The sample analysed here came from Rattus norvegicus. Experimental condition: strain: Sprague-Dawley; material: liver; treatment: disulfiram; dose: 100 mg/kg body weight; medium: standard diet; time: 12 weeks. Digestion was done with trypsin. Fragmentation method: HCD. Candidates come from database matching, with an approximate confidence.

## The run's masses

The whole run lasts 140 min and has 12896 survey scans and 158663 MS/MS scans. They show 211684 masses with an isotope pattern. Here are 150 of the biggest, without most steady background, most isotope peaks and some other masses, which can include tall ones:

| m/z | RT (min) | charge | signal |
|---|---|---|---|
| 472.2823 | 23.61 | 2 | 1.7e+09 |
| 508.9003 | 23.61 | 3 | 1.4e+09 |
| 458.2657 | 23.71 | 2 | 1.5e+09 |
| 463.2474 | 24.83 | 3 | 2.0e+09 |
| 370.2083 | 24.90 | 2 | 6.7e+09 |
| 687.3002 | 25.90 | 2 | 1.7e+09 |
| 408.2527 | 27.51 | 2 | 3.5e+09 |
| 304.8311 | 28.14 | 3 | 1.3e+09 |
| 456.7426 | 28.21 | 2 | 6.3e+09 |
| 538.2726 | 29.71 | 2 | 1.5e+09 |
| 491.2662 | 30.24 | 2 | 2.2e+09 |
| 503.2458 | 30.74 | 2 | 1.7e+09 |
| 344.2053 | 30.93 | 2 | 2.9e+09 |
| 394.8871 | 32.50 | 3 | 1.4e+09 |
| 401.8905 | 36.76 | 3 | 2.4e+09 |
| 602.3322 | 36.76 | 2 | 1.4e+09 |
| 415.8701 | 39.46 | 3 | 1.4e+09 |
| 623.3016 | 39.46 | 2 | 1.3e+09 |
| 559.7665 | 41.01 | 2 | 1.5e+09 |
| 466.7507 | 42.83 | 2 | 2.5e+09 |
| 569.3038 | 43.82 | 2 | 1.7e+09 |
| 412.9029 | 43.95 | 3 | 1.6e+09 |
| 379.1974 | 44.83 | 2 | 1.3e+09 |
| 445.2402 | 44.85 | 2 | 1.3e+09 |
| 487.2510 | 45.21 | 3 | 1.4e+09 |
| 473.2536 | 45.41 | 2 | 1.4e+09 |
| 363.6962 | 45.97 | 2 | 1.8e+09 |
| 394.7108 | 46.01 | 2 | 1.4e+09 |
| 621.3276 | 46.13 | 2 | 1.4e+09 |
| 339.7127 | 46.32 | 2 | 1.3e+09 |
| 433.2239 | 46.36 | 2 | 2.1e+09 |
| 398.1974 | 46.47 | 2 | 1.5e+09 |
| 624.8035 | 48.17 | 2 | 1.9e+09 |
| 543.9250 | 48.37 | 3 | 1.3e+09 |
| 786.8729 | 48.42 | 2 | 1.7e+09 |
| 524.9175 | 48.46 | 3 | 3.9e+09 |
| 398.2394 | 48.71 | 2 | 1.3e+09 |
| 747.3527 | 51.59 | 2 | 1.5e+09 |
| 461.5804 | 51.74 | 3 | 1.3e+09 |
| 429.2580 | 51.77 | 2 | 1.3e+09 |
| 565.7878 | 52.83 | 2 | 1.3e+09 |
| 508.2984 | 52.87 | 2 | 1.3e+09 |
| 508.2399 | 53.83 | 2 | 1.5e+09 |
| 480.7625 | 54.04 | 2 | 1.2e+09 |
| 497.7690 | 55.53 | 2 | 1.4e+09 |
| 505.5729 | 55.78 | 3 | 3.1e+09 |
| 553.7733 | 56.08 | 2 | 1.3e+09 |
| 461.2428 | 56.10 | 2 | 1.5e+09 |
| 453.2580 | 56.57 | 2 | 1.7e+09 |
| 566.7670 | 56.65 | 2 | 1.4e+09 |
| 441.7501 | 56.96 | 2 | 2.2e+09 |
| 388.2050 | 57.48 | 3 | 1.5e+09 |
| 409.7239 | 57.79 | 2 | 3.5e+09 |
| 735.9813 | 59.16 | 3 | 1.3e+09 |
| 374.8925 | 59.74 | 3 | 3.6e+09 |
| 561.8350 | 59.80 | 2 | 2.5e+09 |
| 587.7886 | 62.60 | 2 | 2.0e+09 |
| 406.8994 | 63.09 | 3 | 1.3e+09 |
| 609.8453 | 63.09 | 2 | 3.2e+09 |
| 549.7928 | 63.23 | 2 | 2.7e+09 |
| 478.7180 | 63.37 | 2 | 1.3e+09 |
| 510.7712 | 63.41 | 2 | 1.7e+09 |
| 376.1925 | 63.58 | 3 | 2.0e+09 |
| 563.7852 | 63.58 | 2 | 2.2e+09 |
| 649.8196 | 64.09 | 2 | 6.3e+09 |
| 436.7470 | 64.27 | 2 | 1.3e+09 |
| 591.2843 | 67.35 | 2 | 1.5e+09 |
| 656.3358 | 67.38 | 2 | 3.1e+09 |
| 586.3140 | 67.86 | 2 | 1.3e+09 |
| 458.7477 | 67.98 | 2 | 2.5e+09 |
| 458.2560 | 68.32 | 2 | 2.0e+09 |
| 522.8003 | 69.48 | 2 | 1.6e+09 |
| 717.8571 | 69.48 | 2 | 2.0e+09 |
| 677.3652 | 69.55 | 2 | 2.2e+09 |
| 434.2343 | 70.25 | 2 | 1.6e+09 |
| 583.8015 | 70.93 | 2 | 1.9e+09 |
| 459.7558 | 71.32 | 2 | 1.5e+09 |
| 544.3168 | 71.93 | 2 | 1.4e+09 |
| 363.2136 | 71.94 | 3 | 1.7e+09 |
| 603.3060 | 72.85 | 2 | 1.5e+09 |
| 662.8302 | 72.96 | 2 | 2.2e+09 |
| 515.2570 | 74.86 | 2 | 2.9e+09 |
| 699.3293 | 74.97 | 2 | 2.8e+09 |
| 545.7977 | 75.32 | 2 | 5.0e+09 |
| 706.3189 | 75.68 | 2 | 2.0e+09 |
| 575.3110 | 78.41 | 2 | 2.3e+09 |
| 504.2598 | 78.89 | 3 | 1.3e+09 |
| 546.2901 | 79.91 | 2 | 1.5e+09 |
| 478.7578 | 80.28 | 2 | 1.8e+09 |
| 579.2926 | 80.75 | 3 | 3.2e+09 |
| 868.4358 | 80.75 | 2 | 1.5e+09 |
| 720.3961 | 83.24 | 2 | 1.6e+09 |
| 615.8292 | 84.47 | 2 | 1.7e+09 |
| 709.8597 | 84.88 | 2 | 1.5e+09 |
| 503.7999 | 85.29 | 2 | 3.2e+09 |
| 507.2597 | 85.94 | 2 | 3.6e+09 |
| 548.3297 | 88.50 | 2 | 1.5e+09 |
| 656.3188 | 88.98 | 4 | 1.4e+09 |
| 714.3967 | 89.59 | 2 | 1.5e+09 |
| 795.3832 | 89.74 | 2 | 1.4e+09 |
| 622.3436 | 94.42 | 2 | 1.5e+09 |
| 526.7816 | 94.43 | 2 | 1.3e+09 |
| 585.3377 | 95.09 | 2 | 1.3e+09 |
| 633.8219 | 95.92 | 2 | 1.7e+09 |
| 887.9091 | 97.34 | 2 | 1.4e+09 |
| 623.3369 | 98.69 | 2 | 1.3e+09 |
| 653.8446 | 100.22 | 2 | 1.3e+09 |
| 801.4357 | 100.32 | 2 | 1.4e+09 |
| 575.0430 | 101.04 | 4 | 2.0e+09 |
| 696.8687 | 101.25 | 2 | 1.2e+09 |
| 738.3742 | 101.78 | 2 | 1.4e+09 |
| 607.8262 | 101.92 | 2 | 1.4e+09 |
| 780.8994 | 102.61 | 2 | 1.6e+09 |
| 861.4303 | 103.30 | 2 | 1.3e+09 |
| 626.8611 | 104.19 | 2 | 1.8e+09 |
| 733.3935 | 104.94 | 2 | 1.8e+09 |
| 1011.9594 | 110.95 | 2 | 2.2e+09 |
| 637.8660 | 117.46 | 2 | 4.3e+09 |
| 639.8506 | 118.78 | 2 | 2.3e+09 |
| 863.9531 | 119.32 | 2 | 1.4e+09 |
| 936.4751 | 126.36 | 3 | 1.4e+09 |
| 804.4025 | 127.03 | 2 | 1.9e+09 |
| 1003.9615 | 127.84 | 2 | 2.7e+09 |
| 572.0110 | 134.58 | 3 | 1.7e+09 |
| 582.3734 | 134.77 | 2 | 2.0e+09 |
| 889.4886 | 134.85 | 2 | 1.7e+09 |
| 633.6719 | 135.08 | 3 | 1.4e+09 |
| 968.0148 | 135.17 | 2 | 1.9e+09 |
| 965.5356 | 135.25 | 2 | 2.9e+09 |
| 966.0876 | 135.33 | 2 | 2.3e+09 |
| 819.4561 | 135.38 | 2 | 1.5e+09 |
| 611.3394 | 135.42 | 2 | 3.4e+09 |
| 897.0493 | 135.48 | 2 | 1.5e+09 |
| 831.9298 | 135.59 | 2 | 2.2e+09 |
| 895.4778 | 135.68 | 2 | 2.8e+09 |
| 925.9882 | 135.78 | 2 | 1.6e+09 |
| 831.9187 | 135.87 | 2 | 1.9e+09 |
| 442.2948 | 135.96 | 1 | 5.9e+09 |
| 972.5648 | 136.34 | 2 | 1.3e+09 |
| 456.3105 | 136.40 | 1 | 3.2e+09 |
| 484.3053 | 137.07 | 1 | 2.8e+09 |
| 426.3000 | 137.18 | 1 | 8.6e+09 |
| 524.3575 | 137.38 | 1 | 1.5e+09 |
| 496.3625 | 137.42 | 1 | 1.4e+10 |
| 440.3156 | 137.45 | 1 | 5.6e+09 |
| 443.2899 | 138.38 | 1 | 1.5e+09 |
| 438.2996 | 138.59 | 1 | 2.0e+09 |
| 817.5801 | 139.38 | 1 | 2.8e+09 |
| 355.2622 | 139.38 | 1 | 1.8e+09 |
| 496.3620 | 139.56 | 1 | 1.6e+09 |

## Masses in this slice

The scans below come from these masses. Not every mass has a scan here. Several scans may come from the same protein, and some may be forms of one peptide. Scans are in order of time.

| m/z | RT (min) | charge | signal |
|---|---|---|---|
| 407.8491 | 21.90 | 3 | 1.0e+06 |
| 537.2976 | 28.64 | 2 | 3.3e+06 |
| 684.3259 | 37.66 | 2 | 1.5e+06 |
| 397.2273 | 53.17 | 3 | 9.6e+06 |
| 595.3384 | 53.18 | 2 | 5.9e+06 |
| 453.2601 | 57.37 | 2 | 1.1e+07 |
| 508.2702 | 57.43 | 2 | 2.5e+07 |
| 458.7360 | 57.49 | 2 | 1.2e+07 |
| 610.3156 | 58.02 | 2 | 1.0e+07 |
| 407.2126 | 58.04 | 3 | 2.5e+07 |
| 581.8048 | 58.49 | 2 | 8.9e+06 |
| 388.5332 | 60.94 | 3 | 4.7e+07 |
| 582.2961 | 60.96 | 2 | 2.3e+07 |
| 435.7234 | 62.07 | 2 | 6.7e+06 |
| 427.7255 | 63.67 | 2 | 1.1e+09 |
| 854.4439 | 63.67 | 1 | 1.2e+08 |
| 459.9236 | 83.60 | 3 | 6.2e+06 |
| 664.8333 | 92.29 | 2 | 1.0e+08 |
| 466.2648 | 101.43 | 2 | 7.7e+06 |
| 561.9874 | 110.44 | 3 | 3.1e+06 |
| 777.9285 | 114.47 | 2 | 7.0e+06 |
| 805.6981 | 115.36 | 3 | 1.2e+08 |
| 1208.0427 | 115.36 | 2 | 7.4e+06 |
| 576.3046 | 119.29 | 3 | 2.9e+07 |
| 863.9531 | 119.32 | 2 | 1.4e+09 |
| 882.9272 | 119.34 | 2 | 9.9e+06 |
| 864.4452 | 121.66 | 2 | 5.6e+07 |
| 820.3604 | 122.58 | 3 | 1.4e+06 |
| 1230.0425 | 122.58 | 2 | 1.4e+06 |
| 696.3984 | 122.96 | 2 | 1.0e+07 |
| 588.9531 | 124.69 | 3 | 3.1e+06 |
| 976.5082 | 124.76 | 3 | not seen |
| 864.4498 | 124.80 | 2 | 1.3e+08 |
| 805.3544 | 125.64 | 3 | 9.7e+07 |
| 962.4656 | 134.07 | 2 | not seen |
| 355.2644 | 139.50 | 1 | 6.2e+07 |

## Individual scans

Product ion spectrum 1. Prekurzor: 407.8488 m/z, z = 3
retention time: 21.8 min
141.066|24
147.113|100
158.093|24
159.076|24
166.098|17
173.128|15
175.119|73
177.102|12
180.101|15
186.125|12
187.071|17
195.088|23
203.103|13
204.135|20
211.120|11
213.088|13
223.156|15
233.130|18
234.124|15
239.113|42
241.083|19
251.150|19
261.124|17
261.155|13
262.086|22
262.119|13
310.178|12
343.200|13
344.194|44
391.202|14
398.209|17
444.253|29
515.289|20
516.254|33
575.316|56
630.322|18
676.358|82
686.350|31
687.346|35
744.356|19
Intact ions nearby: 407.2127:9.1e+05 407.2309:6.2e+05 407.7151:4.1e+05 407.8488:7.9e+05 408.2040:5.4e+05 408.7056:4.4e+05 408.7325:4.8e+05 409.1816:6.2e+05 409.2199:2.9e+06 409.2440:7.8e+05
Sequence: no reliable match

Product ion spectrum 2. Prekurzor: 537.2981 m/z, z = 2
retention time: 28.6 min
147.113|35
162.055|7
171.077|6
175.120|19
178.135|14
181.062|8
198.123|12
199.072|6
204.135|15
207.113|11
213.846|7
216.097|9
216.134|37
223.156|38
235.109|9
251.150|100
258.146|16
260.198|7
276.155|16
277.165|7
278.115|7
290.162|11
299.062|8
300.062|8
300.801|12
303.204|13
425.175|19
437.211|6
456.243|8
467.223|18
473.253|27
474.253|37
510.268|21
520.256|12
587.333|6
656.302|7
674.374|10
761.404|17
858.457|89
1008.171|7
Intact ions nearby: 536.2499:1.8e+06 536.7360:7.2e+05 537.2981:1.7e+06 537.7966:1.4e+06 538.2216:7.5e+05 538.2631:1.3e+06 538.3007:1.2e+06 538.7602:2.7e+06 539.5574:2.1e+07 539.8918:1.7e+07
Sequence: SKPSSLPTEK
ID confidence: almost certain, 99%
Alternative assignments: none
From: F-BAR domain only protein 2 (Fcho2, D3ZYR1)
Marked peaks:
147.113 → y1
276.155 → y2
474.253 → y4
587.333 → y5
674.374 → y6
761.404 → y7
858.457 → y8
216.134 → b2
258.146 → y2-H2O
456.243 → y4-H2O
198.123 → b2-H2O

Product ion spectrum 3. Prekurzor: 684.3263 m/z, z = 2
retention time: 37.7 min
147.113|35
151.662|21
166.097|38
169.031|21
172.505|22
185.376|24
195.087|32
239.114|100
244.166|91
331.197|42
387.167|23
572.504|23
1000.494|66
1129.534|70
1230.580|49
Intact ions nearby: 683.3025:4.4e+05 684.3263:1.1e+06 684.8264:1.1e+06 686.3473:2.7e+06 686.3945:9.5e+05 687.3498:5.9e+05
Sequence: HTESGPAELDSPK
ID confidence: almost certain, 99%
Alternative assignments: none
From: protein-serine/threonine phosphatase (Ppm1b, A0A0G2K7Q5)
Marked peaks:
147.113 → y1
244.166 → y2
331.197 → y3
1000.494 → y10
1129.534 → y11
1230.580 → y12
239.114 → b2

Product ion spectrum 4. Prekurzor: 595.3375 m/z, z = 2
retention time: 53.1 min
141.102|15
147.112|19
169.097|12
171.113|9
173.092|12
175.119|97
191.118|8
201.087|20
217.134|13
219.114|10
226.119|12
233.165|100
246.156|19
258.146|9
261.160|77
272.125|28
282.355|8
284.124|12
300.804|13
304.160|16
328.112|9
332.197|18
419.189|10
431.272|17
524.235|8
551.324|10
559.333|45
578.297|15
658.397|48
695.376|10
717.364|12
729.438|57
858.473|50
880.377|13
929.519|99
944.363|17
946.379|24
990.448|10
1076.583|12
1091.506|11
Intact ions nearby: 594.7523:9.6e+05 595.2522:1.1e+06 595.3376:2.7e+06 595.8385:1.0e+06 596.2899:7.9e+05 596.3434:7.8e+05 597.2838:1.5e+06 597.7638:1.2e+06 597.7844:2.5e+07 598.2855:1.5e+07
Sequence: LFAEAVQK[Carbamidomethyl]AR
ID confidence: highly likely, 90%
Alternative assignments: none
From: Carbamoyl-phosphate synthase [ammonia], mitochondrial (Cps1, P07756)
Marked peaks:
175.119 → y1
246.156 → y2
431.272 → y3
559.333 → y4
658.397 → y5
729.438 → y6
858.473 → y7
929.519 → y8
1076.583 → y9
261.160 → b2
332.197 → b3
233.165 → a2
171.113 → AV internal
173.092 → AE-CO internal
191.118 → FA-CO internal
201.087 → AE internal
219.114 → FA internal
272.125 → AEA internal
419.189 → FAEA internal

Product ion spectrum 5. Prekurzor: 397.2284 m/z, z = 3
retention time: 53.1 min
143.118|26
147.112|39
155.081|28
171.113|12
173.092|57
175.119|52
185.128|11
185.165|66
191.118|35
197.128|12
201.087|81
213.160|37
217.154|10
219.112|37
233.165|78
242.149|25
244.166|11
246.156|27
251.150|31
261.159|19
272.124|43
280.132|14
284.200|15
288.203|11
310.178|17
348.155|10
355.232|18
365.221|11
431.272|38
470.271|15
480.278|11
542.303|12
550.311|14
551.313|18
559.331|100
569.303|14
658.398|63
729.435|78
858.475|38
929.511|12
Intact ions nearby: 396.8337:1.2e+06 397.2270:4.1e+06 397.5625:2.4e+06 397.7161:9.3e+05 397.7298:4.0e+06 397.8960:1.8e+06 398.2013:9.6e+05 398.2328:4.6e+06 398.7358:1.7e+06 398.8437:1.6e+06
The same neutral mass as scan 4, in a different charge state and at about the same time. Shared peaks include scan 4's y1, y2, y3, y4, y5, y6, y7 and y8.
Sequence: LFAEAVQK[Carbamidomethyl]AR
ID confidence: highly likely, 90%
Alternative assignments: none
From: Carbamoyl-phosphate synthase [ammonia], mitochondrial (Cps1, P07756)
Marked peaks:
175.119 → y1
246.156 → y2
431.272 → y3
559.331 → y4
658.398 → y5
729.435 → y6
365.221 → y6++
858.475 → y7
929.511 → y8
261.159 → b2
542.303 → y4-NH3
233.165 → a2
143.118 → AV-CO internal
171.113 → AV internal
173.092 → AE-CO internal
191.118 → FA-CO internal
201.087 → AE internal
219.112 → FA internal
272.124 → AEA internal
348.155 → FAE internal

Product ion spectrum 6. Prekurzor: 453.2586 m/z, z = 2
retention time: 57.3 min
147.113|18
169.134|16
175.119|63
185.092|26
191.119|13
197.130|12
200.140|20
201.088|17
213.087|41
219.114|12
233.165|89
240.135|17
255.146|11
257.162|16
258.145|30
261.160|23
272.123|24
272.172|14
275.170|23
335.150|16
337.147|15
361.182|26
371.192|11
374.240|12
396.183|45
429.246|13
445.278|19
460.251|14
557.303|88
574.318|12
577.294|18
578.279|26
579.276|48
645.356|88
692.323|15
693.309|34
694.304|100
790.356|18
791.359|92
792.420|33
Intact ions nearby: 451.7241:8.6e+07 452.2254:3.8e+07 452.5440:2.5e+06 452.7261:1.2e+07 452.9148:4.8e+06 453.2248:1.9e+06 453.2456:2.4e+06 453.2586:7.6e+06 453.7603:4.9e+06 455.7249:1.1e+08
Relative to scan 4, this peptide measures about 284.16 Da lighter. Recurring here: that scan's b2. Shifted by that mass: that scan's y3 to 147.113 (y1 here), y4 to 275.170 (y2 here), y5 to 374.240 (y3 here), y6 to 445.278 (y4 here), y7 to 574.318 (y5 here).
Sequence: LFAEAVQK
ID confidence: almost certain, 99%
Alternative assignments: none
From: Carbamoyl-phosphate synthase [ammonia], mitochondrial (Cps1, P07756)
Marked peaks:
147.113 → y1
275.170 → y2
374.240 → y3
445.278 → y4
574.318 → y5
645.356 → y6
792.420 → y7
261.160 → b2
257.162 → y2-H2O
258.145 → y2-NH3
233.165 → a2
272.123 → AEA internal
371.192 → AEAV internal

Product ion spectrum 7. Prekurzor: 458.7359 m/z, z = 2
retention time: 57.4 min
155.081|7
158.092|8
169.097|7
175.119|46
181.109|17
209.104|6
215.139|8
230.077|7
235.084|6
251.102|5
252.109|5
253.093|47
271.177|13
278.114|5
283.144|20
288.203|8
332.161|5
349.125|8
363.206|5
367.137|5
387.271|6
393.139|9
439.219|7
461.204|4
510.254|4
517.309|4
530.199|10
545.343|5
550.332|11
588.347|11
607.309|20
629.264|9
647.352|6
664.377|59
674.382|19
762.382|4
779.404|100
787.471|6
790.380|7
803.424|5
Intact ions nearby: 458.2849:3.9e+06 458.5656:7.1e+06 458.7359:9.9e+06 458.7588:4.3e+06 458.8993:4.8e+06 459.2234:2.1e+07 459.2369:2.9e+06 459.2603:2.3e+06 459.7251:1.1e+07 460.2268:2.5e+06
Sequence: HDNYVIR
ID confidence: almost certain, 99%
Alternative assignments: none
From: Carbamoyl-phosphate synthase [ammonia], mitochondrial (Cps1, P07756)
Marked peaks:
175.119 → y1
288.203 → y2
387.271 → y3
550.332 → y4
664.377 → y5
779.404 → y6
253.093 → b2
367.137 → b3
530.199 → b4
629.264 → b5
158.092 → y1-NH3
271.177 → y2-NH3
647.352 → y5-NH3
762.382 → y6-NH3
235.084 → b2-H2O
349.125 → b3-H2O
230.077 → DN internal
278.114 → NY internal
393.139 → DNY internal

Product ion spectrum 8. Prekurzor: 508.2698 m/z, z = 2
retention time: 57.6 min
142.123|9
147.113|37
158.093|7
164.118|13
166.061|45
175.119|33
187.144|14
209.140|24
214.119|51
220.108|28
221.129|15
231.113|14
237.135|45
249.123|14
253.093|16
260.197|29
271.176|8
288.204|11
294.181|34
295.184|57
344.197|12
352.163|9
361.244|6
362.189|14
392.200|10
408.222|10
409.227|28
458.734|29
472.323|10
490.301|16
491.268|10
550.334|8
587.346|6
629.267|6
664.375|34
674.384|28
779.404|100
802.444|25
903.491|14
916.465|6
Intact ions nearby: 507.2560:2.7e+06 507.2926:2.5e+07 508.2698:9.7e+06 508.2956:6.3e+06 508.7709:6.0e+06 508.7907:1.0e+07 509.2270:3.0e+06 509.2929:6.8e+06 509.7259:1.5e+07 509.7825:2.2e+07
Compared with scan 7, this peptide measures about 99.07 Da heavier. Shared peaks include scan 7's y1, y2, y4, y5 and y6. Moved by the same mass: scan 7's b2 to 352.163 (b3 here), b4 to 629.267 (b5 here).
Sequence: VHDNYVIR
ID confidence: almost certain, 99%
Alternative assignments: none
From: Carbamoyl-phosphate synthase [ammonia], mitochondrial (Cps1, P07756)
Marked peaks:
175.119 → y1
288.204 → y2
550.334 → y4
664.375 → y5
779.404 → y6
916.465 → y7
458.734 → y7++
237.135 → b2
352.163 → b3
629.267 → b5
158.093 → y1-NH3
271.176 → y2-NH3
209.140 → a2

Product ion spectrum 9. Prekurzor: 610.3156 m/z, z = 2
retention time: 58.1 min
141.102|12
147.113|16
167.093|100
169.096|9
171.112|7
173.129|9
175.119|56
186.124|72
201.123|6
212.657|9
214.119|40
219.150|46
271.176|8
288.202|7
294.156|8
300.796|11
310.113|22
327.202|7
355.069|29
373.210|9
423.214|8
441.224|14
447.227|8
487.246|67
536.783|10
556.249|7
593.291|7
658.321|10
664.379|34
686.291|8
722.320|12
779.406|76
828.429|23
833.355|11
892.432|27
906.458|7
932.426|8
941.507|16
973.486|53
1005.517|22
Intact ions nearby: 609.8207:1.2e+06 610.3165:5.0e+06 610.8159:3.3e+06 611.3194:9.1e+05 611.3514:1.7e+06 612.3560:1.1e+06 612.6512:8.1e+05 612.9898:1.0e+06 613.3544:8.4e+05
Against scan 8, this peptide measures about 204.09 Da heavier. The peaks in common include that scan's y1, y2, y5 and y6. Shifted by that mass: scan 8's b2 to 441.224 (b3 here), b3 to 556.249 (b4 here), b5 to 833.355 (b6 here).
Sequence: FVH[Carbamidomethyl]DNYVIR
ID confidence: highly likely, 90%
Alternative assignments: none
From: Carbamoyl-phosphate synthase [ammonia], mitochondrial (Cps1, P07756)
Marked peaks:
175.119 → y1
288.202 → y2
664.379 → y5
779.406 → y6
973.486 → y7
487.246 → y7++
536.783 → y8++
441.224 → b3
556.249 → b4
833.355 → b6
932.426 → b7
271.176 → y2-NH3
423.214 → b3-H2O
219.150 → a2
294.156 → VH[Carbamidomethyl] internal
310.113 → H[Carbamidomethyl]D internal

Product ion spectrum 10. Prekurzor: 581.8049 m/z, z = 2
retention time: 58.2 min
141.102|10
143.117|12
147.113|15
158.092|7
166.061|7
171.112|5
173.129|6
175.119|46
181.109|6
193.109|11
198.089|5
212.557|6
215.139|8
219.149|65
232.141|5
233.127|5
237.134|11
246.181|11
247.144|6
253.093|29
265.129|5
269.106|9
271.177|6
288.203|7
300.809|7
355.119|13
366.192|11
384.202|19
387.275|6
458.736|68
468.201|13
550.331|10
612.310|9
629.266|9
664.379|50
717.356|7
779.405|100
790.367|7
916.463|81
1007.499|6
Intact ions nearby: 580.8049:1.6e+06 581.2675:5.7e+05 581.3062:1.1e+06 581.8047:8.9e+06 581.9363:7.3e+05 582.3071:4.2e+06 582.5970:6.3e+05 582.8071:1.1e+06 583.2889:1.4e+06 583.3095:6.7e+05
Against scan 9, this peptide measures about 57.02 Da lighter. The peaks in common include that scan's y1, y2, y5 and y6. Shifted by that mass, divided by the ion's charge: that scan's b3 to 384.202, y7 to 916.463, y7++ to 458.736.
Sequence: FVHDNYVIR
ID confidence: almost certain, 99%
Alternative assignments: none
From: Carbamoyl-phosphate synthase [ammonia], mitochondrial (Cps1, P07756)
Marked peaks:
175.119 → y1
288.203 → y2
387.275 → y3
550.331 → y4
664.379 → y5
779.405 → y6
916.463 → y7
458.736 → y7++
247.144 → b2
384.202 → b3
158.092 → y1-NH3
271.177 → y2-NH3
366.192 → b3-H2O
219.149 → a2
237.134 → VH internal
253.093 → HD internal

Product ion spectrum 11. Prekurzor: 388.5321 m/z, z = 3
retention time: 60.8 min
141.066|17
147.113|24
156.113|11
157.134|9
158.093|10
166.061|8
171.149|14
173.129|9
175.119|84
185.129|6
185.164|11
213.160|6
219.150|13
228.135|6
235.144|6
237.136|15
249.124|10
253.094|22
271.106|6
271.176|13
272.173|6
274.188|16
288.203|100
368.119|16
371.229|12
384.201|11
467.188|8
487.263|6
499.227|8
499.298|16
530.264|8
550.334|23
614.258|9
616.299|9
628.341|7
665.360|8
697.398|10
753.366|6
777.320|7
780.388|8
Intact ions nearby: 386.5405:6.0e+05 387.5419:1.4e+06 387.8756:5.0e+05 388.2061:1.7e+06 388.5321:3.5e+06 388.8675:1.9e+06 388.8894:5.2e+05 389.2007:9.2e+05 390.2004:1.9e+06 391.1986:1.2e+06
Against scan 10, this peptide measures about 0.98 Da heavier. Recurring here: that scan's b3, y1, y2 and y4. Shifted by that mass: that scan's y5 to 665.360, y6 to 780.388.
Sequence: FVHDN[Deamidated]YVIR
ID confidence: almost certain, 99%
Alternative assignments: none
From: Carbamoyl-phosphate synthase [ammonia], mitochondrial (Cps1, P07756)
Marked peaks:
175.119 → y1
288.203 → y2
550.334 → y4
665.360 → y5
780.388 → y6
384.201 → b3
499.227 → b4
614.258 → b5
777.320 → b6
158.093 → y1-NH3
271.176 → y2-NH3
219.150 → a2
185.164 → VI-CO internal
213.160 → VI internal
237.136 → VH internal
253.094 → HD internal
368.119 → HDN[Deamidated] internal
467.188 → VHDN[Deamidated] internal

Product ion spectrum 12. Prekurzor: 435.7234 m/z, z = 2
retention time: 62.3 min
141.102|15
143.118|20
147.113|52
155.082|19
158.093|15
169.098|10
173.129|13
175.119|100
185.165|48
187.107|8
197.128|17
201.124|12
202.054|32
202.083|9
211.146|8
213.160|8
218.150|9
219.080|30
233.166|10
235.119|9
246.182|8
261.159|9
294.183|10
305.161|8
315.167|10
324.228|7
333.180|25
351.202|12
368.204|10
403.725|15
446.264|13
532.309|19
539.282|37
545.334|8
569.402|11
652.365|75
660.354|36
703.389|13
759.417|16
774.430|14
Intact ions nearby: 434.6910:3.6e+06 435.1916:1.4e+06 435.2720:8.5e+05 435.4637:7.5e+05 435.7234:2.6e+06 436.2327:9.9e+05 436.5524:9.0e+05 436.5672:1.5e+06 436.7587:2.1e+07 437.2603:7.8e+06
Sequence: AM[Oxidation]LSTGFK
ID confidence: almost certain, 99%
Alternative assignments: none
From: Carbamoyl-phosphate synthase [ammonia], mitochondrial (Cps1, P07756)
Marked peaks:
147.113 → y1
294.183 → y2
351.202 → y3
539.282 → y5
652.365 → y6
219.080 → b2
155.082 → b2-CH4SO
403.725 → prec-CH4SO++

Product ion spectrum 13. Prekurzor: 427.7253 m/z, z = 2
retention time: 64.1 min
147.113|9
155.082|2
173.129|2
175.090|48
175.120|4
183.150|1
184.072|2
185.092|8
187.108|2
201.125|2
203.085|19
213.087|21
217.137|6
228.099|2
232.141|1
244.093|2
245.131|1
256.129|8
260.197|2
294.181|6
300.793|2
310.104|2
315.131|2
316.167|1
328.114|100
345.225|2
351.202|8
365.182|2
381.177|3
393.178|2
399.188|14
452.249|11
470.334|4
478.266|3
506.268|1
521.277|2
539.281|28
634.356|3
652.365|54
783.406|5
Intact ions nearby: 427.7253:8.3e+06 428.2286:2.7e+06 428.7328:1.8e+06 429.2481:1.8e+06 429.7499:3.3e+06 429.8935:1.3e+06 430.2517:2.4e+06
Against scan 12, this peptide measures about 16.00 Da lighter. Shared peaks include that scan's y1, y2, y3, y5 and y6. Shifted by that mass: that scan's b2 to 203.085.
Sequence: AMLSTGFK
ID confidence: almost certain, 99%
Alternative assignments: none
From: Carbamoyl-phosphate synthase [ammonia], mitochondrial (Cps1, P07756)
Marked peaks:
147.113 → y1
294.181 → y2
351.202 → y3
452.249 → y4
539.281 → y5
652.365 → y6
783.406 → y7
203.085 → b2
316.167 → b3
634.356 → y6-H2O
175.090 → a2
173.129 → LS-CO internal
201.125 → LS internal
217.137 → ML-CO internal
245.131 → ML internal
393.178 → STGF internal

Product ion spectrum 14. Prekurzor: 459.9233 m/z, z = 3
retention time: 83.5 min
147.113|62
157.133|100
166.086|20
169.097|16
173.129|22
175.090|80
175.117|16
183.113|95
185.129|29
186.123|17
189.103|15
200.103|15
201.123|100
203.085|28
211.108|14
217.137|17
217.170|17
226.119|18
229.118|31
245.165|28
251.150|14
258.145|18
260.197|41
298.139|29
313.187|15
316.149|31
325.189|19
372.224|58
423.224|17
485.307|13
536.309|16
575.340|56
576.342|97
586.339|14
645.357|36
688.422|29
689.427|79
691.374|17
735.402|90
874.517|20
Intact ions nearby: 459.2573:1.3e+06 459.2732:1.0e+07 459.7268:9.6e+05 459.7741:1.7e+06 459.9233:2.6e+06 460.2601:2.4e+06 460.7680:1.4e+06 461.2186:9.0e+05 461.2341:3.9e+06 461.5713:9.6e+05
Sequence: AMLSTGFK[Carbamidomethyl]IPQK
ID confidence: about even, 40%
Alternative assignments: none
From: Carbamoyl-phosphate synthase [ammonia], mitochondrial (Cps1, P07756), if the peptide is right
Marked peaks:
147.113 → y1
372.224 → y3
485.307 → y4
874.517 → y7
203.085 → b2
258.145 → y2-NH3
175.090 → a2

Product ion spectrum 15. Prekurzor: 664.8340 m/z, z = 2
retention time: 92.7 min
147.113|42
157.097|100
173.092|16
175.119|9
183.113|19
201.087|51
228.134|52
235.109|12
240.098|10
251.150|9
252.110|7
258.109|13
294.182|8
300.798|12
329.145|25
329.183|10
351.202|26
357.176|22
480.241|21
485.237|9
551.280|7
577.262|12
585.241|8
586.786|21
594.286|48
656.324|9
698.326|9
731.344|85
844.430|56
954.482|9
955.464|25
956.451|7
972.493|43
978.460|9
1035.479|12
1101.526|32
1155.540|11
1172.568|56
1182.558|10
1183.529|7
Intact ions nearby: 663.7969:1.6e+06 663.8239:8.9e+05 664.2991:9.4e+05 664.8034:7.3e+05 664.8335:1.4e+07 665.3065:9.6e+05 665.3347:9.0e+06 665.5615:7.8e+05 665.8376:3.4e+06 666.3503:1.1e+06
Sequence: GVAEQLHNEGFK
ID confidence: almost certain, 99%
Alternative assignments: none
From: Carbamoyl-phosphate synthase [ammonia], mitochondrial (Cps1, P07756)
Marked peaks:
147.113 → y1
294.182 → y2
351.202 → y3
480.241 → y4
594.286 → y5
731.344 → y6
844.430 → y7
972.493 → y8
1101.526 → y9
551.280 → y9++
1172.568 → y10
586.786 → y10++
157.097 → b2
228.134 → b3
357.176 → b4
485.237 → b5
978.460 → b9
1035.479 → b10
1182.558 → b11
577.262 → y5-NH3
954.482 → y8-H2O
955.464 → y8-NH3
1155.540 → y10-NH3
329.183 → a4
656.324 → prec-NH3++
173.092 → AE-CO internal
201.087 → AE internal
240.098 → EQ-H2O internal
251.150 → LH internal
252.110 → HN internal
258.109 → EQ internal
329.145 → AEQ internal

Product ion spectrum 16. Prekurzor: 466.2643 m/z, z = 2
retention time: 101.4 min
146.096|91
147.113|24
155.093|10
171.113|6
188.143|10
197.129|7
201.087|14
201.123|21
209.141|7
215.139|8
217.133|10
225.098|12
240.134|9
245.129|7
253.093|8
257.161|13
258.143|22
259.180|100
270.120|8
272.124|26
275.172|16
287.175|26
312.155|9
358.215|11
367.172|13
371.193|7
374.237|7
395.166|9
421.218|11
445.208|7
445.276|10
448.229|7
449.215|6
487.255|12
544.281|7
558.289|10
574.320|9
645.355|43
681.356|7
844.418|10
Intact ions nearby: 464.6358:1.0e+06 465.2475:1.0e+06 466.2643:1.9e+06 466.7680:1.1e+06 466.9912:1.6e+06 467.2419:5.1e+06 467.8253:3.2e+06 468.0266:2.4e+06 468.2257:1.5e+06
Against scan 6, the neutral mass is about 26.01 Da heavier. Shared peaks include scan 6's y1, y2, y3, y4, y5 and y6. Moved by the same mass: scan 6's b2 to 287.175.
Sequence: [Delta:H(2)C(2)]-LFAEAVQK
ID confidence: highly likely, 90%
Alternative assignments: none
From: Carbamoyl-phosphate synthase [ammonia], mitochondrial (Cps1, P07756)
Marked peaks:
147.113 → y1
275.172 → y2
374.237 → y3
445.276 → y4
574.320 → y5
645.355 → y6
287.175 → b2
358.215 → b3
487.255 → b4
558.289 → b5
257.161 → y2-H2O
258.143 → y2-NH3
259.180 → a2
171.113 → AV internal
201.087 → AE internal
272.124 → AEA internal
371.193 → AEAV internal

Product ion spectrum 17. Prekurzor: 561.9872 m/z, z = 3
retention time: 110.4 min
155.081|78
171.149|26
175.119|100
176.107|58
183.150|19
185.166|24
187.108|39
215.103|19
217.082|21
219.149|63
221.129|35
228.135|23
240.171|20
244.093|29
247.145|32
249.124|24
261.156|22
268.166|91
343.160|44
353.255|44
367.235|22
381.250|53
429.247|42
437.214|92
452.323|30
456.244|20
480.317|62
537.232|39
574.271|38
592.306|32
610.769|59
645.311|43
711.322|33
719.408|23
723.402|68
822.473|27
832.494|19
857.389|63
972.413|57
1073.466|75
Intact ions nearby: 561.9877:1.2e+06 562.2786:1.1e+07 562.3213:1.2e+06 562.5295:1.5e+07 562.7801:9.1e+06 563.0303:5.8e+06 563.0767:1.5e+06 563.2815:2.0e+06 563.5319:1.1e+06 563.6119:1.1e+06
Sequence: unknown

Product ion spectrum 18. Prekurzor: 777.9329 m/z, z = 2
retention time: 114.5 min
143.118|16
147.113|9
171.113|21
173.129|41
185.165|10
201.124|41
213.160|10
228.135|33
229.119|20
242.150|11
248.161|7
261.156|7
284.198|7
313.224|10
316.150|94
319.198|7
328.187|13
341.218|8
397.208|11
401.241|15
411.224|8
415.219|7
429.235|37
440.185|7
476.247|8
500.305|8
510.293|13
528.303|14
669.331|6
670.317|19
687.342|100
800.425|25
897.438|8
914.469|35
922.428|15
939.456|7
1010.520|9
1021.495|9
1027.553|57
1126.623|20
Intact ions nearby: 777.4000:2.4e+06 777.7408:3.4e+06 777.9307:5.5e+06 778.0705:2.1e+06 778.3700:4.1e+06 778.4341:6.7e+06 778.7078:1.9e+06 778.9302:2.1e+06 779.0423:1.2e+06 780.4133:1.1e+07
Sequence: SIDLVINLPNNNTK
ID confidence: highly likely, 90%
Alternative assignments: none
From: Carbamoyl-phosphate synthase [ammonia], mitochondrial (Cps1, P07756)
Marked peaks:
147.113 → y1
248.161 → y2
476.247 → y4
687.342 → y6
800.425 → y7
914.469 → y8
1027.553 → y9
1126.623 → y10
201.124 → b2
316.150 → b3
429.235 → b4
528.303 → b5
669.331 → y6-H2O
670.317 → y6-NH3
897.438 → y8-NH3
1010.520 → y9-NH3
411.224 → b4-H2O
510.293 → b5-H2O
173.129 → a2
401.241 → a4
500.305 → a5
185.165 → LV-CO internal
213.160 → LV internal
228.135 → IN internal
229.119 → ID internal
328.187 → DLV internal
341.218 → INL internal

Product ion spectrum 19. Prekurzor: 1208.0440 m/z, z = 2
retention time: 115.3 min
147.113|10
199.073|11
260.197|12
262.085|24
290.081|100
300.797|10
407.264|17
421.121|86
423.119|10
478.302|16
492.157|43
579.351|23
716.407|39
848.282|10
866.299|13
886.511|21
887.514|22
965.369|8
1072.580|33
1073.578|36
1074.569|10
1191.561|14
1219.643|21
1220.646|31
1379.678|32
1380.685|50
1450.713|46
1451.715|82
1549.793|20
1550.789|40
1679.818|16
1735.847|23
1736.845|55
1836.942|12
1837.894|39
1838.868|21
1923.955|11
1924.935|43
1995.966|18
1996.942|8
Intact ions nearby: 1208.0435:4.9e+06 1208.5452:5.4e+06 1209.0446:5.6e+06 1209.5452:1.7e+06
Sequence: C[Carbamidomethyl]EMASTGEVAC[Carbamidomethyl]FGEGIHTAFLK
ID confidence: almost certain, 99%
Alternative assignments: none
From: Carbamoyl-phosphate synthase [ammonia], mitochondrial (Cps1, P07756)
Marked peaks:
147.113 → y1
260.197 → y2
407.264 → y3
478.302 → y4
579.351 → y5
716.407 → y6
886.511 → y8
1072.580 → y10
1219.643 → y11
1379.678 → y12
1450.713 → y13
1549.793 → y14
1735.847 → y16
290.081 → b2
421.121 → b3
492.157 → b4
866.299 → b8
965.369 → b9
848.282 → b8-H2O
262.085 → a2
887.514 → y8 isotope
1073.578 → y10 isotope
1220.646 → y11 isotope
1380.685 → y12 isotope

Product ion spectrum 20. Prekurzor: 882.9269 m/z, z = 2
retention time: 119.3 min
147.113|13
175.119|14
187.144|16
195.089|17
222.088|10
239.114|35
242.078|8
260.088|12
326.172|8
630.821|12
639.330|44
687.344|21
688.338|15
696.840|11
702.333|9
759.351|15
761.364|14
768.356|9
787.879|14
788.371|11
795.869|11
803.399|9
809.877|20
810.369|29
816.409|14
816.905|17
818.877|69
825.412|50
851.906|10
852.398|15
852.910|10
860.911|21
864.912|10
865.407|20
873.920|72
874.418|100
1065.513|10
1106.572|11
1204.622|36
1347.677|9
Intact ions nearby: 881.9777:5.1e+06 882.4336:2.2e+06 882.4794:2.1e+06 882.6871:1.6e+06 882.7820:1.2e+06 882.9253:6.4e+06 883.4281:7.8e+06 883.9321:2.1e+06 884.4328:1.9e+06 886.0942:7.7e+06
Sequence: unknown

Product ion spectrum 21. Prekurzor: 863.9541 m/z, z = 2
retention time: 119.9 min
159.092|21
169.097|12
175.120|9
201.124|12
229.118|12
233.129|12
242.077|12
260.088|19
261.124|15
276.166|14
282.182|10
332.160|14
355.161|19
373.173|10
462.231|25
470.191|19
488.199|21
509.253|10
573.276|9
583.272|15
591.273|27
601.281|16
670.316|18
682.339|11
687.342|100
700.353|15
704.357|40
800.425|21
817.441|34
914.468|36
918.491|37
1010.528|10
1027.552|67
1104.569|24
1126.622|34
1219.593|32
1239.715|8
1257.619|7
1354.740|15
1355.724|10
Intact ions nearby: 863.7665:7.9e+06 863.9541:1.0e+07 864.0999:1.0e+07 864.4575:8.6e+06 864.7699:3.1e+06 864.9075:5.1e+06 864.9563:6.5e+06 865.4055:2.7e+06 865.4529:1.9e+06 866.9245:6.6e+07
Compared with scan 18, the neutral mass is about 172.04 Da heavier. The peaks in common include that scan's y6, y7, y8, y9 and y10. Shifted by that mass: that scan's b2 to 373.173 (b4 here), b3 to 488.199 (b5 here), b4 to 601.281 (b6 here), b5 to 700.353 (b7 here).
Sequence: DGSIDLVINLPNNNTK
ID confidence: almost certain, 99%
Alternative assignments: none
From: Carbamoyl-phosphate synthase [ammonia], mitochondrial (Cps1, P07756)
Marked peaks:
687.342 → y6
800.425 → y7
914.468 → y8
1027.552 → y9
1126.622 → y10
1239.715 → y11
1354.740 → y12
260.088 → b3
373.173 → b4
488.199 → b5
601.281 → b6
700.353 → b7
670.316 → y6-NH3
1010.528 → y9-NH3
242.077 → b3-H2O
355.161 → b4-H2O
470.191 → b5-H2O
583.272 → b6-H2O
682.339 → b7-H2O
201.124 → SI internal
229.118 → ID internal
Probable second peptide in the scan: YPALTKPENQDIDWTLLEGETR/3 at m/z 863.77, with y1 175.120, b2 261.124, y2 276.166, b3 332.160, y4 462.231, y5 591.273, y6 704.357, y7 817.441, y8 918.491, y9 1104.569, y10 1219.593, b11 1257.619

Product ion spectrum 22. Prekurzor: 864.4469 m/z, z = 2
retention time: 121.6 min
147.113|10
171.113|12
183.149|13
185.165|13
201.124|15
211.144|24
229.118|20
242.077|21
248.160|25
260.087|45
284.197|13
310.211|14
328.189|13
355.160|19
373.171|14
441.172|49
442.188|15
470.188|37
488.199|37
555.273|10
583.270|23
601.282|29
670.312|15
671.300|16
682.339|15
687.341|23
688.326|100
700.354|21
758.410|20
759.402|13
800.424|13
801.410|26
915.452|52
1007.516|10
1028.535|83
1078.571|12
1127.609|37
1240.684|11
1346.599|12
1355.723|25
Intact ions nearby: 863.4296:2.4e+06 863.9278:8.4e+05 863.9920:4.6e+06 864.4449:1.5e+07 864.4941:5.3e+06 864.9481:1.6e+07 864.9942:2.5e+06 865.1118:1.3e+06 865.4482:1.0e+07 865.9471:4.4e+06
Compared with scan 21, this peptide measures about 0.99 Da heavier. Shared peaks include scan 21's b3, b4, b5, b6 and b7. Shifted by that mass: that scan's y6 to 688.326, y7 to 801.410, y8 to 915.452, y9 to 1028.535, y10 to 1127.609.
Sequence: DGSIDLVINLPNNN[Deamidated]TK
ID confidence: about even, 60%
Alternative assignments: DGSIDLVINLPNN[Deamidated]NTK [less likely, 25%]; DGSIDLVINLPN[Deamidated]NNTK [less likely, 10%]
The doubt is over which residue is modified.
From: Carbamoyl-phosphate synthase [ammonia], mitochondrial (Cps1, P07756)
Marked peaks, assuming the first:
147.113 → y1
248.160 → y2
688.326 → y6
801.410 → y7
915.452 → y8
1028.535 → y9
1127.609 → y10
1240.684 → y11
1355.723 → y12
260.087 → b3
373.171 → b4
488.199 → b5
601.282 → b6
700.354 → b7
670.312 → y6-H2O
671.300 → y6-NH3
242.077 → b3-H2O
355.160 → b4-H2O
470.188 → b5-H2O
583.270 → b6-H2O
682.339 → b7-H2O
183.149 → LP-CO internal
201.124 → SI internal
211.144 → LP internal
229.118 → ID internal
441.172 → PNNN[Deamidated] internal

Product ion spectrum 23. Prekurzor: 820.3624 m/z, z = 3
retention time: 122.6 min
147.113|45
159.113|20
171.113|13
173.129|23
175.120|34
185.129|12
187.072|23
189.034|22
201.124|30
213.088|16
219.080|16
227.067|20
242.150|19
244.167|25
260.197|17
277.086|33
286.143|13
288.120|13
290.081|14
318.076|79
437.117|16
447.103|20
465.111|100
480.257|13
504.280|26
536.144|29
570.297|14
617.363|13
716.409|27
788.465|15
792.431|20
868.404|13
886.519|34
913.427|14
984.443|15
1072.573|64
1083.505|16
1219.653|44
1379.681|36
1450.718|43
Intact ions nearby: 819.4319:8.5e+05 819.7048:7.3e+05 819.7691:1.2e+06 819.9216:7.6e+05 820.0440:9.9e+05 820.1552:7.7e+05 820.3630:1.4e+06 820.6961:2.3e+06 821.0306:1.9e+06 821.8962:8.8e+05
Relative to scan 19, the neutral mass is about 43.99 Da heavier. The peaks in common include that scan's y1, y2, y6, y8, y10, y11, y12 and y13. Moved by the same mass: scan 19's b3 to 465.111, b4 to 536.144.
Sequence: [Formyl]-C[Carbamidomethyl]EM[Oxidation]ASTGEVAC[Carbamidomethyl]FGEGIHTAFLK
ID confidence: highly likely, 90%
Alternative assignments: none
From: Carbamoyl-phosphate synthase [ammonia], mitochondrial (Cps1, P07756)
Marked peaks:
147.113 → y1
260.197 → y2
716.409 → y6
886.519 → y8
1072.573 → y10
1219.653 → y11
1379.681 → y12
1450.718 → y13
189.034 → b1
318.076 → b2
465.111 → b3
536.144 → b4
447.103 → b3-H2O
290.081 → a2
437.117 → a3
171.113 → VA internal
187.072 → GE internal
219.080 → M[Oxidation]A internal
277.086 → EM[Oxidation] internal
288.120 → TGE internal

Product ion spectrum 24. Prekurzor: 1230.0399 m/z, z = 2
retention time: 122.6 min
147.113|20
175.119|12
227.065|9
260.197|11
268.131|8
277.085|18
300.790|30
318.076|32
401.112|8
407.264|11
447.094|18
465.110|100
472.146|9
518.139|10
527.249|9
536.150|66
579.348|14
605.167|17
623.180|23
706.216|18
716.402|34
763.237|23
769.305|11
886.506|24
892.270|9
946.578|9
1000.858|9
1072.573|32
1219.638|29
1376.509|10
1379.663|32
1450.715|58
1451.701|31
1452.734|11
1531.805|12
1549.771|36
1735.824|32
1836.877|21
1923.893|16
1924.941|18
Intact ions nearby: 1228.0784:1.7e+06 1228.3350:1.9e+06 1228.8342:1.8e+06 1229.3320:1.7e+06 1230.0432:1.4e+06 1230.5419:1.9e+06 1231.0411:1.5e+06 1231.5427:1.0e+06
Same neutral mass as scan 23, in a different charge state and at about the same time. Recurring here: that scan's y1, y2, y6, y8, y10, y11, y12 and y13.
Sequence: [Formyl]-C[Carbamidomethyl]EM[Oxidation]ASTGEVAC[Carbamidomethyl]FGEGIHTAFLK
ID confidence: highly likely, 90%
Alternative assignments: none
From: Carbamoyl-phosphate synthase [ammonia], mitochondrial (Cps1, P07756)
Marked peaks:
147.113 → y1
260.197 → y2
407.264 → y3
579.348 → y5
716.402 → y6
886.506 → y8
1072.573 → y10
1219.638 → y11
1379.663 → y12
1450.715 → y13
1549.771 → y14
1735.824 → y16
1836.877 → y17
1923.893 → y18
318.076 → b2
465.110 → b3
536.150 → b4
623.180 → b5
401.112 → b3-CH4SO
447.094 → b3-H2O
472.146 → b4-CH4SO
518.139 → b4-H2O
605.167 → b5-H2O
706.216 → b6-H2O
763.237 → b7-H2O
892.270 → b8-H2O
277.085 → EM[Oxidation] internal

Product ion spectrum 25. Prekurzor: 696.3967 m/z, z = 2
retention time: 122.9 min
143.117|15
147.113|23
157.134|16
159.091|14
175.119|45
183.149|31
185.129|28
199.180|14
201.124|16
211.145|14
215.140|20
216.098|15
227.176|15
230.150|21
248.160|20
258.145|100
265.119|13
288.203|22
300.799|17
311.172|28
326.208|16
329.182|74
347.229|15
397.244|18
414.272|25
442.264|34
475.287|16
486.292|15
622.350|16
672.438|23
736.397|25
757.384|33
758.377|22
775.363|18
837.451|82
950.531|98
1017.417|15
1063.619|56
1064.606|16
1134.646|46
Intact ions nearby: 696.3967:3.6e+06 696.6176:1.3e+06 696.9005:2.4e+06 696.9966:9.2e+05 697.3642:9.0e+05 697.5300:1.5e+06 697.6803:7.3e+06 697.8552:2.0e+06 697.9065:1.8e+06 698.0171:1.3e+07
Sequence: SGIALLTNFQVTK
ID confidence: almost certain, 99%
Alternative assignments: none
From: Carbamoyl-phosphate synthase [ammonia], mitochondrial (Cps1, P07756)
Marked peaks:
147.113 → y1
248.160 → y2
347.229 → y3
475.287 → y4
622.350 → y5
736.397 → y6
837.451 → y7
950.531 → y8
1063.619 → y9
1134.646 → y10
258.145 → b3
329.182 → b4
442.264 → b5
311.172 → b4-H2O
230.150 → a3
414.272 → a5
157.134 → IA-CO internal
185.129 → IA internal
199.180 → LL-CO internal
201.124 → VT internal
215.140 → LT internal
216.098 → TN internal
227.176 → LL internal

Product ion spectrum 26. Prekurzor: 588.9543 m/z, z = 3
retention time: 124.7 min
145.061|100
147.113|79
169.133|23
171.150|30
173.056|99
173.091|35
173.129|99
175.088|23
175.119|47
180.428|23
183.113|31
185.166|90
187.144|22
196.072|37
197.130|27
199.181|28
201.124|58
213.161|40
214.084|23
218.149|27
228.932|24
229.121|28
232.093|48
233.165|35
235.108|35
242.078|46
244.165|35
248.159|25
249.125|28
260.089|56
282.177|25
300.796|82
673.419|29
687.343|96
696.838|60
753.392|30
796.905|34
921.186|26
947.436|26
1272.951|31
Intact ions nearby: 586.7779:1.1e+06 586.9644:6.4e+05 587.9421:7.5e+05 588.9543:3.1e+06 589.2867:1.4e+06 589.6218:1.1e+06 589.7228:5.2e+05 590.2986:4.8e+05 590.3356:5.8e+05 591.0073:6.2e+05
Sequence: DGSIDLVINLPNNNTK plus a calcium ion in place of two protons (+37.947 Da), site not determined
ID confidence: about even, 40%
Alternative assignments: none
From: Carbamoyl-phosphate synthase [ammonia], mitochondrial (Cps1, P07756), if the peptide is right
Marked peaks:
147.113 → y1
248.159 → y2
687.343 → y6
696.838 → y12++
753.392 → y13++
796.905 → y14++
173.056 → b2
260.089 → b3
173.091 → y3-NH3++
242.078 → b3-H2O
145.061 → a2
232.093 → a3
173.129 → SI-CO internal
183.113 → SI-H2O internal
185.166 → LV-CO internal
201.124 → SI internal
213.161 → LV internal

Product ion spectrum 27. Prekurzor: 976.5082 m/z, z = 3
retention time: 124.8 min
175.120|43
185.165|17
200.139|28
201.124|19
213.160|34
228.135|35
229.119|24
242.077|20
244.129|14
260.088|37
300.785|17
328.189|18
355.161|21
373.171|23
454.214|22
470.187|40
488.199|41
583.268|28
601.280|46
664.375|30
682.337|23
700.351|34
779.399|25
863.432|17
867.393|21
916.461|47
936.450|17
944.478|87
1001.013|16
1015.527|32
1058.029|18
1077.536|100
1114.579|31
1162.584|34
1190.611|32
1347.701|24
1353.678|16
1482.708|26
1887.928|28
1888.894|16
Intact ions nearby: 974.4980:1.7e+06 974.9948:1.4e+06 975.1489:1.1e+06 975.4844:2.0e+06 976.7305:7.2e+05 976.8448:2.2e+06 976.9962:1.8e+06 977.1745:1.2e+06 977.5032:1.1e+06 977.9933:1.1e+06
Against scan 21, this peptide measures about 1200.61 Da heavier. The peaks in common include scan 21's b3, b4, b5, b6 and b7. Shifted by that mass: that scan's y6 to 1887.928 (y15 here).
Sequence: DGSIDLVINLPNNNTK[Carbamidomethyl]FVHDNYVIR
ID confidence: more likely than not, 75%
Alternative assignments: none
From: Carbamoyl-phosphate synthase [ammonia], mitochondrial (Cps1, P07756), if the peptide is right
Marked peaks:
175.120 → y1
664.375 → y5
779.399 → y6
916.461 → y7
1015.527 → y8
1162.584 → y9
1347.701 → y10
1887.928 → y15
944.478 → y15++
1001.013 → y16++
1058.029 → y17++
1114.579 → y18++
260.088 → b3
373.171 → b4
488.199 → b5
601.280 → b6
700.351 → b7
242.077 → b3-H2O
355.161 → b4-H2O
470.187 → b5-H2O
583.268 → b6-H2O
682.337 → b7-H2O
185.165 → LV-CO internal
200.139 → IN-CO internal
201.124 → SI internal
213.160 → LV internal
228.135 → IN internal
229.119 → ID internal

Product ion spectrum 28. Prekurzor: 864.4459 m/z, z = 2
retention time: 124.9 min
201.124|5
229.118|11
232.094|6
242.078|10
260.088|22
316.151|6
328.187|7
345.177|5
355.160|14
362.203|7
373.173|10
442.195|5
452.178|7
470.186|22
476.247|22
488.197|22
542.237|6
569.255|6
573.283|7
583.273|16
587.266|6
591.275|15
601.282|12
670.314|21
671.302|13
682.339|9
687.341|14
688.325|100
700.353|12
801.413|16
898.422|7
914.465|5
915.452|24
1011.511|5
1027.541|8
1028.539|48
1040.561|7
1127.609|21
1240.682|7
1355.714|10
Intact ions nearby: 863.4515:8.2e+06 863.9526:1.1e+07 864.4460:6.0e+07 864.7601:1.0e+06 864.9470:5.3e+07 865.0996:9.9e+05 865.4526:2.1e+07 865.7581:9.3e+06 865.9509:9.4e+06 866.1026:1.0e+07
Compared with scan 21, this peptide measures about 0.98 Da heavier. Recurring here: scan 21's b3, b4, b5, b6 and b7. Moved by the same mass: that scan's y6 to 688.325, y7 to 801.413, y8 to 915.452, y9 to 1028.539, y10 to 1127.609.
Sequence: DGSIDLVINLPN[Deamidated]NNTK
ID confidence: more likely than not, 75%
Alternative assignments: DGSIDLVINLPNN[Deamidated]NTK [less likely, 20%]
The doubt is over which residue is modified.
From: Carbamoyl-phosphate synthase [ammonia], mitochondrial (Cps1, P07756)
Marked peaks, assuming the first:
362.203 → y3
476.247 → y4
591.275 → y5
688.325 → y6
801.413 → y7
915.452 → y8
1028.539 → y9
1127.609 → y10
1240.682 → y11
1355.714 → y12
260.088 → b3
373.173 → b4
488.197 → b5
601.282 → b6
700.353 → b7
1040.561 → b10
345.177 → y3-NH3
670.314 → y6-H2O
671.302 → y6-NH3
898.422 → y8-NH3
1011.511 → y9-NH3
242.078 → b3-H2O
355.160 → b4-H2O
470.186 → b5-H2O
583.273 → b6-H2O
682.339 → b7-H2O
232.094 → a3
201.124 → SI internal
229.118 → ID internal
316.151 → SID internal
328.187 → DLV internal

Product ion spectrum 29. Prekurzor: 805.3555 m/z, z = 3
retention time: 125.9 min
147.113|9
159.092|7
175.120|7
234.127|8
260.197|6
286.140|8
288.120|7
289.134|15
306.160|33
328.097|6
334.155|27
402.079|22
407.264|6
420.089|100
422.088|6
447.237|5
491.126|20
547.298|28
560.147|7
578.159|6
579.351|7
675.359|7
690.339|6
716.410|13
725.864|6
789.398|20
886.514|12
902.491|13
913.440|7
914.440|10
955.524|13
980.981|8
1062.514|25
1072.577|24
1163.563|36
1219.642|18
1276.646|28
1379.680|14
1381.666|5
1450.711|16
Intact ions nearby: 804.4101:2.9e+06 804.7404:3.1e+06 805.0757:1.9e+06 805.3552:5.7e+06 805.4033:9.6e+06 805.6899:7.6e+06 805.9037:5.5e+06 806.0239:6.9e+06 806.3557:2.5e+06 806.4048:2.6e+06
Compared with scan 19, the neutral mass is about 1.03 Da lighter. Shared peaks include scan 19's y3, y5, y6, y8, y10, y11, y12 and y13. Moved by the same mass: scan 19's b3 to 420.089, b4 to 491.126.
Sequence: C[Pyro-carbamidomethyl]EM[Oxidation]ASTGEVAC[Carbamidomethyl]FGEGIHTAFLK
ID confidence: more likely than not, 75%
Alternative assignments: none
From: Carbamoyl-phosphate synthase [ammonia], mitochondrial (Cps1, P07756), if the peptide is right
Marked peaks:
147.113 → y1
260.197 → y2
407.264 → y3
579.351 → y5
716.410 → y6
886.514 → y8
1072.577 → y10
1219.642 → y11
1379.680 → y12
690.339 → y12++
1450.711 → y13
725.864 → y13++
420.089 → b3
491.126 → b4
578.159 → b5
402.079 → b3-H2O
560.147 → b5-H2O
286.140 → GEV internal
288.120 → TGE internal

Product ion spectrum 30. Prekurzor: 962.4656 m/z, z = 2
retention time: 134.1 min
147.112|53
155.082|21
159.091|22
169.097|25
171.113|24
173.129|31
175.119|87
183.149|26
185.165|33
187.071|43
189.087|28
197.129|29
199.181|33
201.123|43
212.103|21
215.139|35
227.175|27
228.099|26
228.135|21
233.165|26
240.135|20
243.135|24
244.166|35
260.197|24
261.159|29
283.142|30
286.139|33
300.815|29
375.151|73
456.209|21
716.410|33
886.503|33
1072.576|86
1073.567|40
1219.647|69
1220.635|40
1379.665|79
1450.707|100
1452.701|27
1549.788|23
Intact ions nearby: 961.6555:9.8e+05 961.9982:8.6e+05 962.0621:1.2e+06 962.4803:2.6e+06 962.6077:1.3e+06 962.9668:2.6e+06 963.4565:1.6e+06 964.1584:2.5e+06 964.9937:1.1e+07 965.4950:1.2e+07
Compared with scan 19, the neutral mass is about 491.16 Da lighter. Recurring here: that scan's y2, y6, y8, y10, y11, y12, y13 and y14. Moved by the same mass: scan 19's b8 to 375.151 (b4 here).
Sequence: STGEVAC[Carbamidomethyl]FGEGIHTAFLK
ID confidence: almost certain, 99%
Alternative assignments: none
From: Carbamoyl-phosphate synthase [ammonia], mitochondrial (Cps1, P07756)
Marked peaks:
147.112 → y1
260.197 → y2
716.410 → y6
886.503 → y8
1072.576 → y10
1219.647 → y11
1379.665 → y12
1450.707 → y13
1549.788 → y14
189.087 → b2
375.151 → b4
228.099 → b3-H2O
456.209 → b5-H2O
171.113 → VA internal
187.071 → GE internal
233.165 → FL-CO internal
261.159 → FL internal
286.139 → GEV internal

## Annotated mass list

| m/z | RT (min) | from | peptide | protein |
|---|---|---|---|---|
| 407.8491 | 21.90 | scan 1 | unknown | - |
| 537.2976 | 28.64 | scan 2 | SKPSSLPTEK | Fcho2 |
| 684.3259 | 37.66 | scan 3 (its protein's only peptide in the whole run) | HTESGPAELDSPK | Ppm1b (rests on one peptide) |
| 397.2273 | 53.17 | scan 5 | LFAEAVQK[Carbamidomethyl]AR | Cps1 |
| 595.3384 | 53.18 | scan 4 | LFAEAVQK[Carbamidomethyl]AR | Cps1 |
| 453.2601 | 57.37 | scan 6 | LFAEAVQK | Cps1 |
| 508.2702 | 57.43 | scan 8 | VHDNYVIR | Cps1 |
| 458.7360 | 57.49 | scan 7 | HDNYVIR | Cps1 |
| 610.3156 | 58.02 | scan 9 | FVH[Carbamidomethyl]DNYVIR | Cps1 |
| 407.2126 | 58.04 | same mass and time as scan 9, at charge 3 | FVH[Carbamidomethyl]DNYVIR | Cps1 |
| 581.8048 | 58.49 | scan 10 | FVHDNYVIR | Cps1 |
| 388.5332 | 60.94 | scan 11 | FVHDN[Deamidated]YVIR | Cps1 |
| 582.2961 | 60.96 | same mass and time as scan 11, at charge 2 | FVHDN[Deamidated]YVIR | Cps1 |
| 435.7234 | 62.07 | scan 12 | AM[Oxidation]LSTGFK | Cps1 |
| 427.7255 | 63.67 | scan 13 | AMLSTGFK | Cps1 |
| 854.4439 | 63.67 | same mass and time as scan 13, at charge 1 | AMLSTGFK | Cps1 |
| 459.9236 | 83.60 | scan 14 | AMLSTGFK[Carbamidomethyl]IPQK (only a guess) | Cps1, if the peptide is right |
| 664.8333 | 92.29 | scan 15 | GVAEQLHNEGFK | Cps1 |
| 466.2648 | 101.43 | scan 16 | [Delta:H(2)C(2)]-LFAEAVQK | Cps1 |
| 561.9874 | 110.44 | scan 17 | unknown | - |
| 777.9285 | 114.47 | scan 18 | SIDLVINLPNNNTK | Cps1 |
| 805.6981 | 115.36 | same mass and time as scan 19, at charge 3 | C[Carbamidomethyl]EMASTGEVAC[Carbamidomethyl]FGEGIHTAFLK | Cps1 |
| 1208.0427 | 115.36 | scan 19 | C[Carbamidomethyl]EMASTGEVAC[Carbamidomethyl]FGEGIHTAFLK | Cps1 |
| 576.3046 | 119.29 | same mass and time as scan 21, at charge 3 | DGSIDLVINLPNNNTK | Cps1 |
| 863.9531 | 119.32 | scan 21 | DGSIDLVINLPNNNTK | Cps1 |
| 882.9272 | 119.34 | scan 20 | unknown | - |
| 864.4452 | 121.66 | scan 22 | DGSIDLVINLPNNN[Deamidated]TK (site uncertain) | Cps1 |
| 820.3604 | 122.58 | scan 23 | [Formyl]-C[Carbamidomethyl]EM[Oxidation]ASTGEVAC[Carbamidomethyl]FGEGIHTAFLK | Cps1 |
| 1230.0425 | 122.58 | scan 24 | [Formyl]-C[Carbamidomethyl]EM[Oxidation]ASTGEVAC[Carbamidomethyl]FGEGIHTAFLK | Cps1 |
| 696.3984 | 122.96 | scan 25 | SGIALLTNFQVTK | Cps1 |
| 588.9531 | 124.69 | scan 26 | DGSIDLVINLPNNNTK, carrying a calcium ion in place of two protons (+37.947 Da) at an undetermined site (only a guess) | Cps1, if the peptide is right |
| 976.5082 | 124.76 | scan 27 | DGSIDLVINLPNNNTK[Carbamidomethyl]FVHDNYVIR (uncertain) | Cps1, if the peptide is right |
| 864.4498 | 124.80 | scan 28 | DGSIDLVINLPN[Deamidated]NNTK (site uncertain) | Cps1 |
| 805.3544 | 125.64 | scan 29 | C[Pyro-carbamidomethyl]EM[Oxidation]ASTGEVAC[Carbamidomethyl]FGEGIHTAFLK (uncertain) | Cps1, if the peptide is right |
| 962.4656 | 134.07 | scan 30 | STGEVAC[Carbamidomethyl]FGEGIHTAFLK | Cps1 |
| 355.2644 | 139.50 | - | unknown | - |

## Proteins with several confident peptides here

- Scans 4, 5, 6, 7, 8, 9, 10, 11, 12, 13, 15, 16, 18, 19, 21, 22, 23, 24, 25, 28 and 30: 12 peptides of Carbamoyl-phosphate synthase [ammonia], mitochondrial (Cps1, P07756). These scans cover residues 1327-1356, 1376-1387, 1429-1453 and 1459-1481 of its 1500 residues. Scans 14, 26, 27 and 29 may belong here too.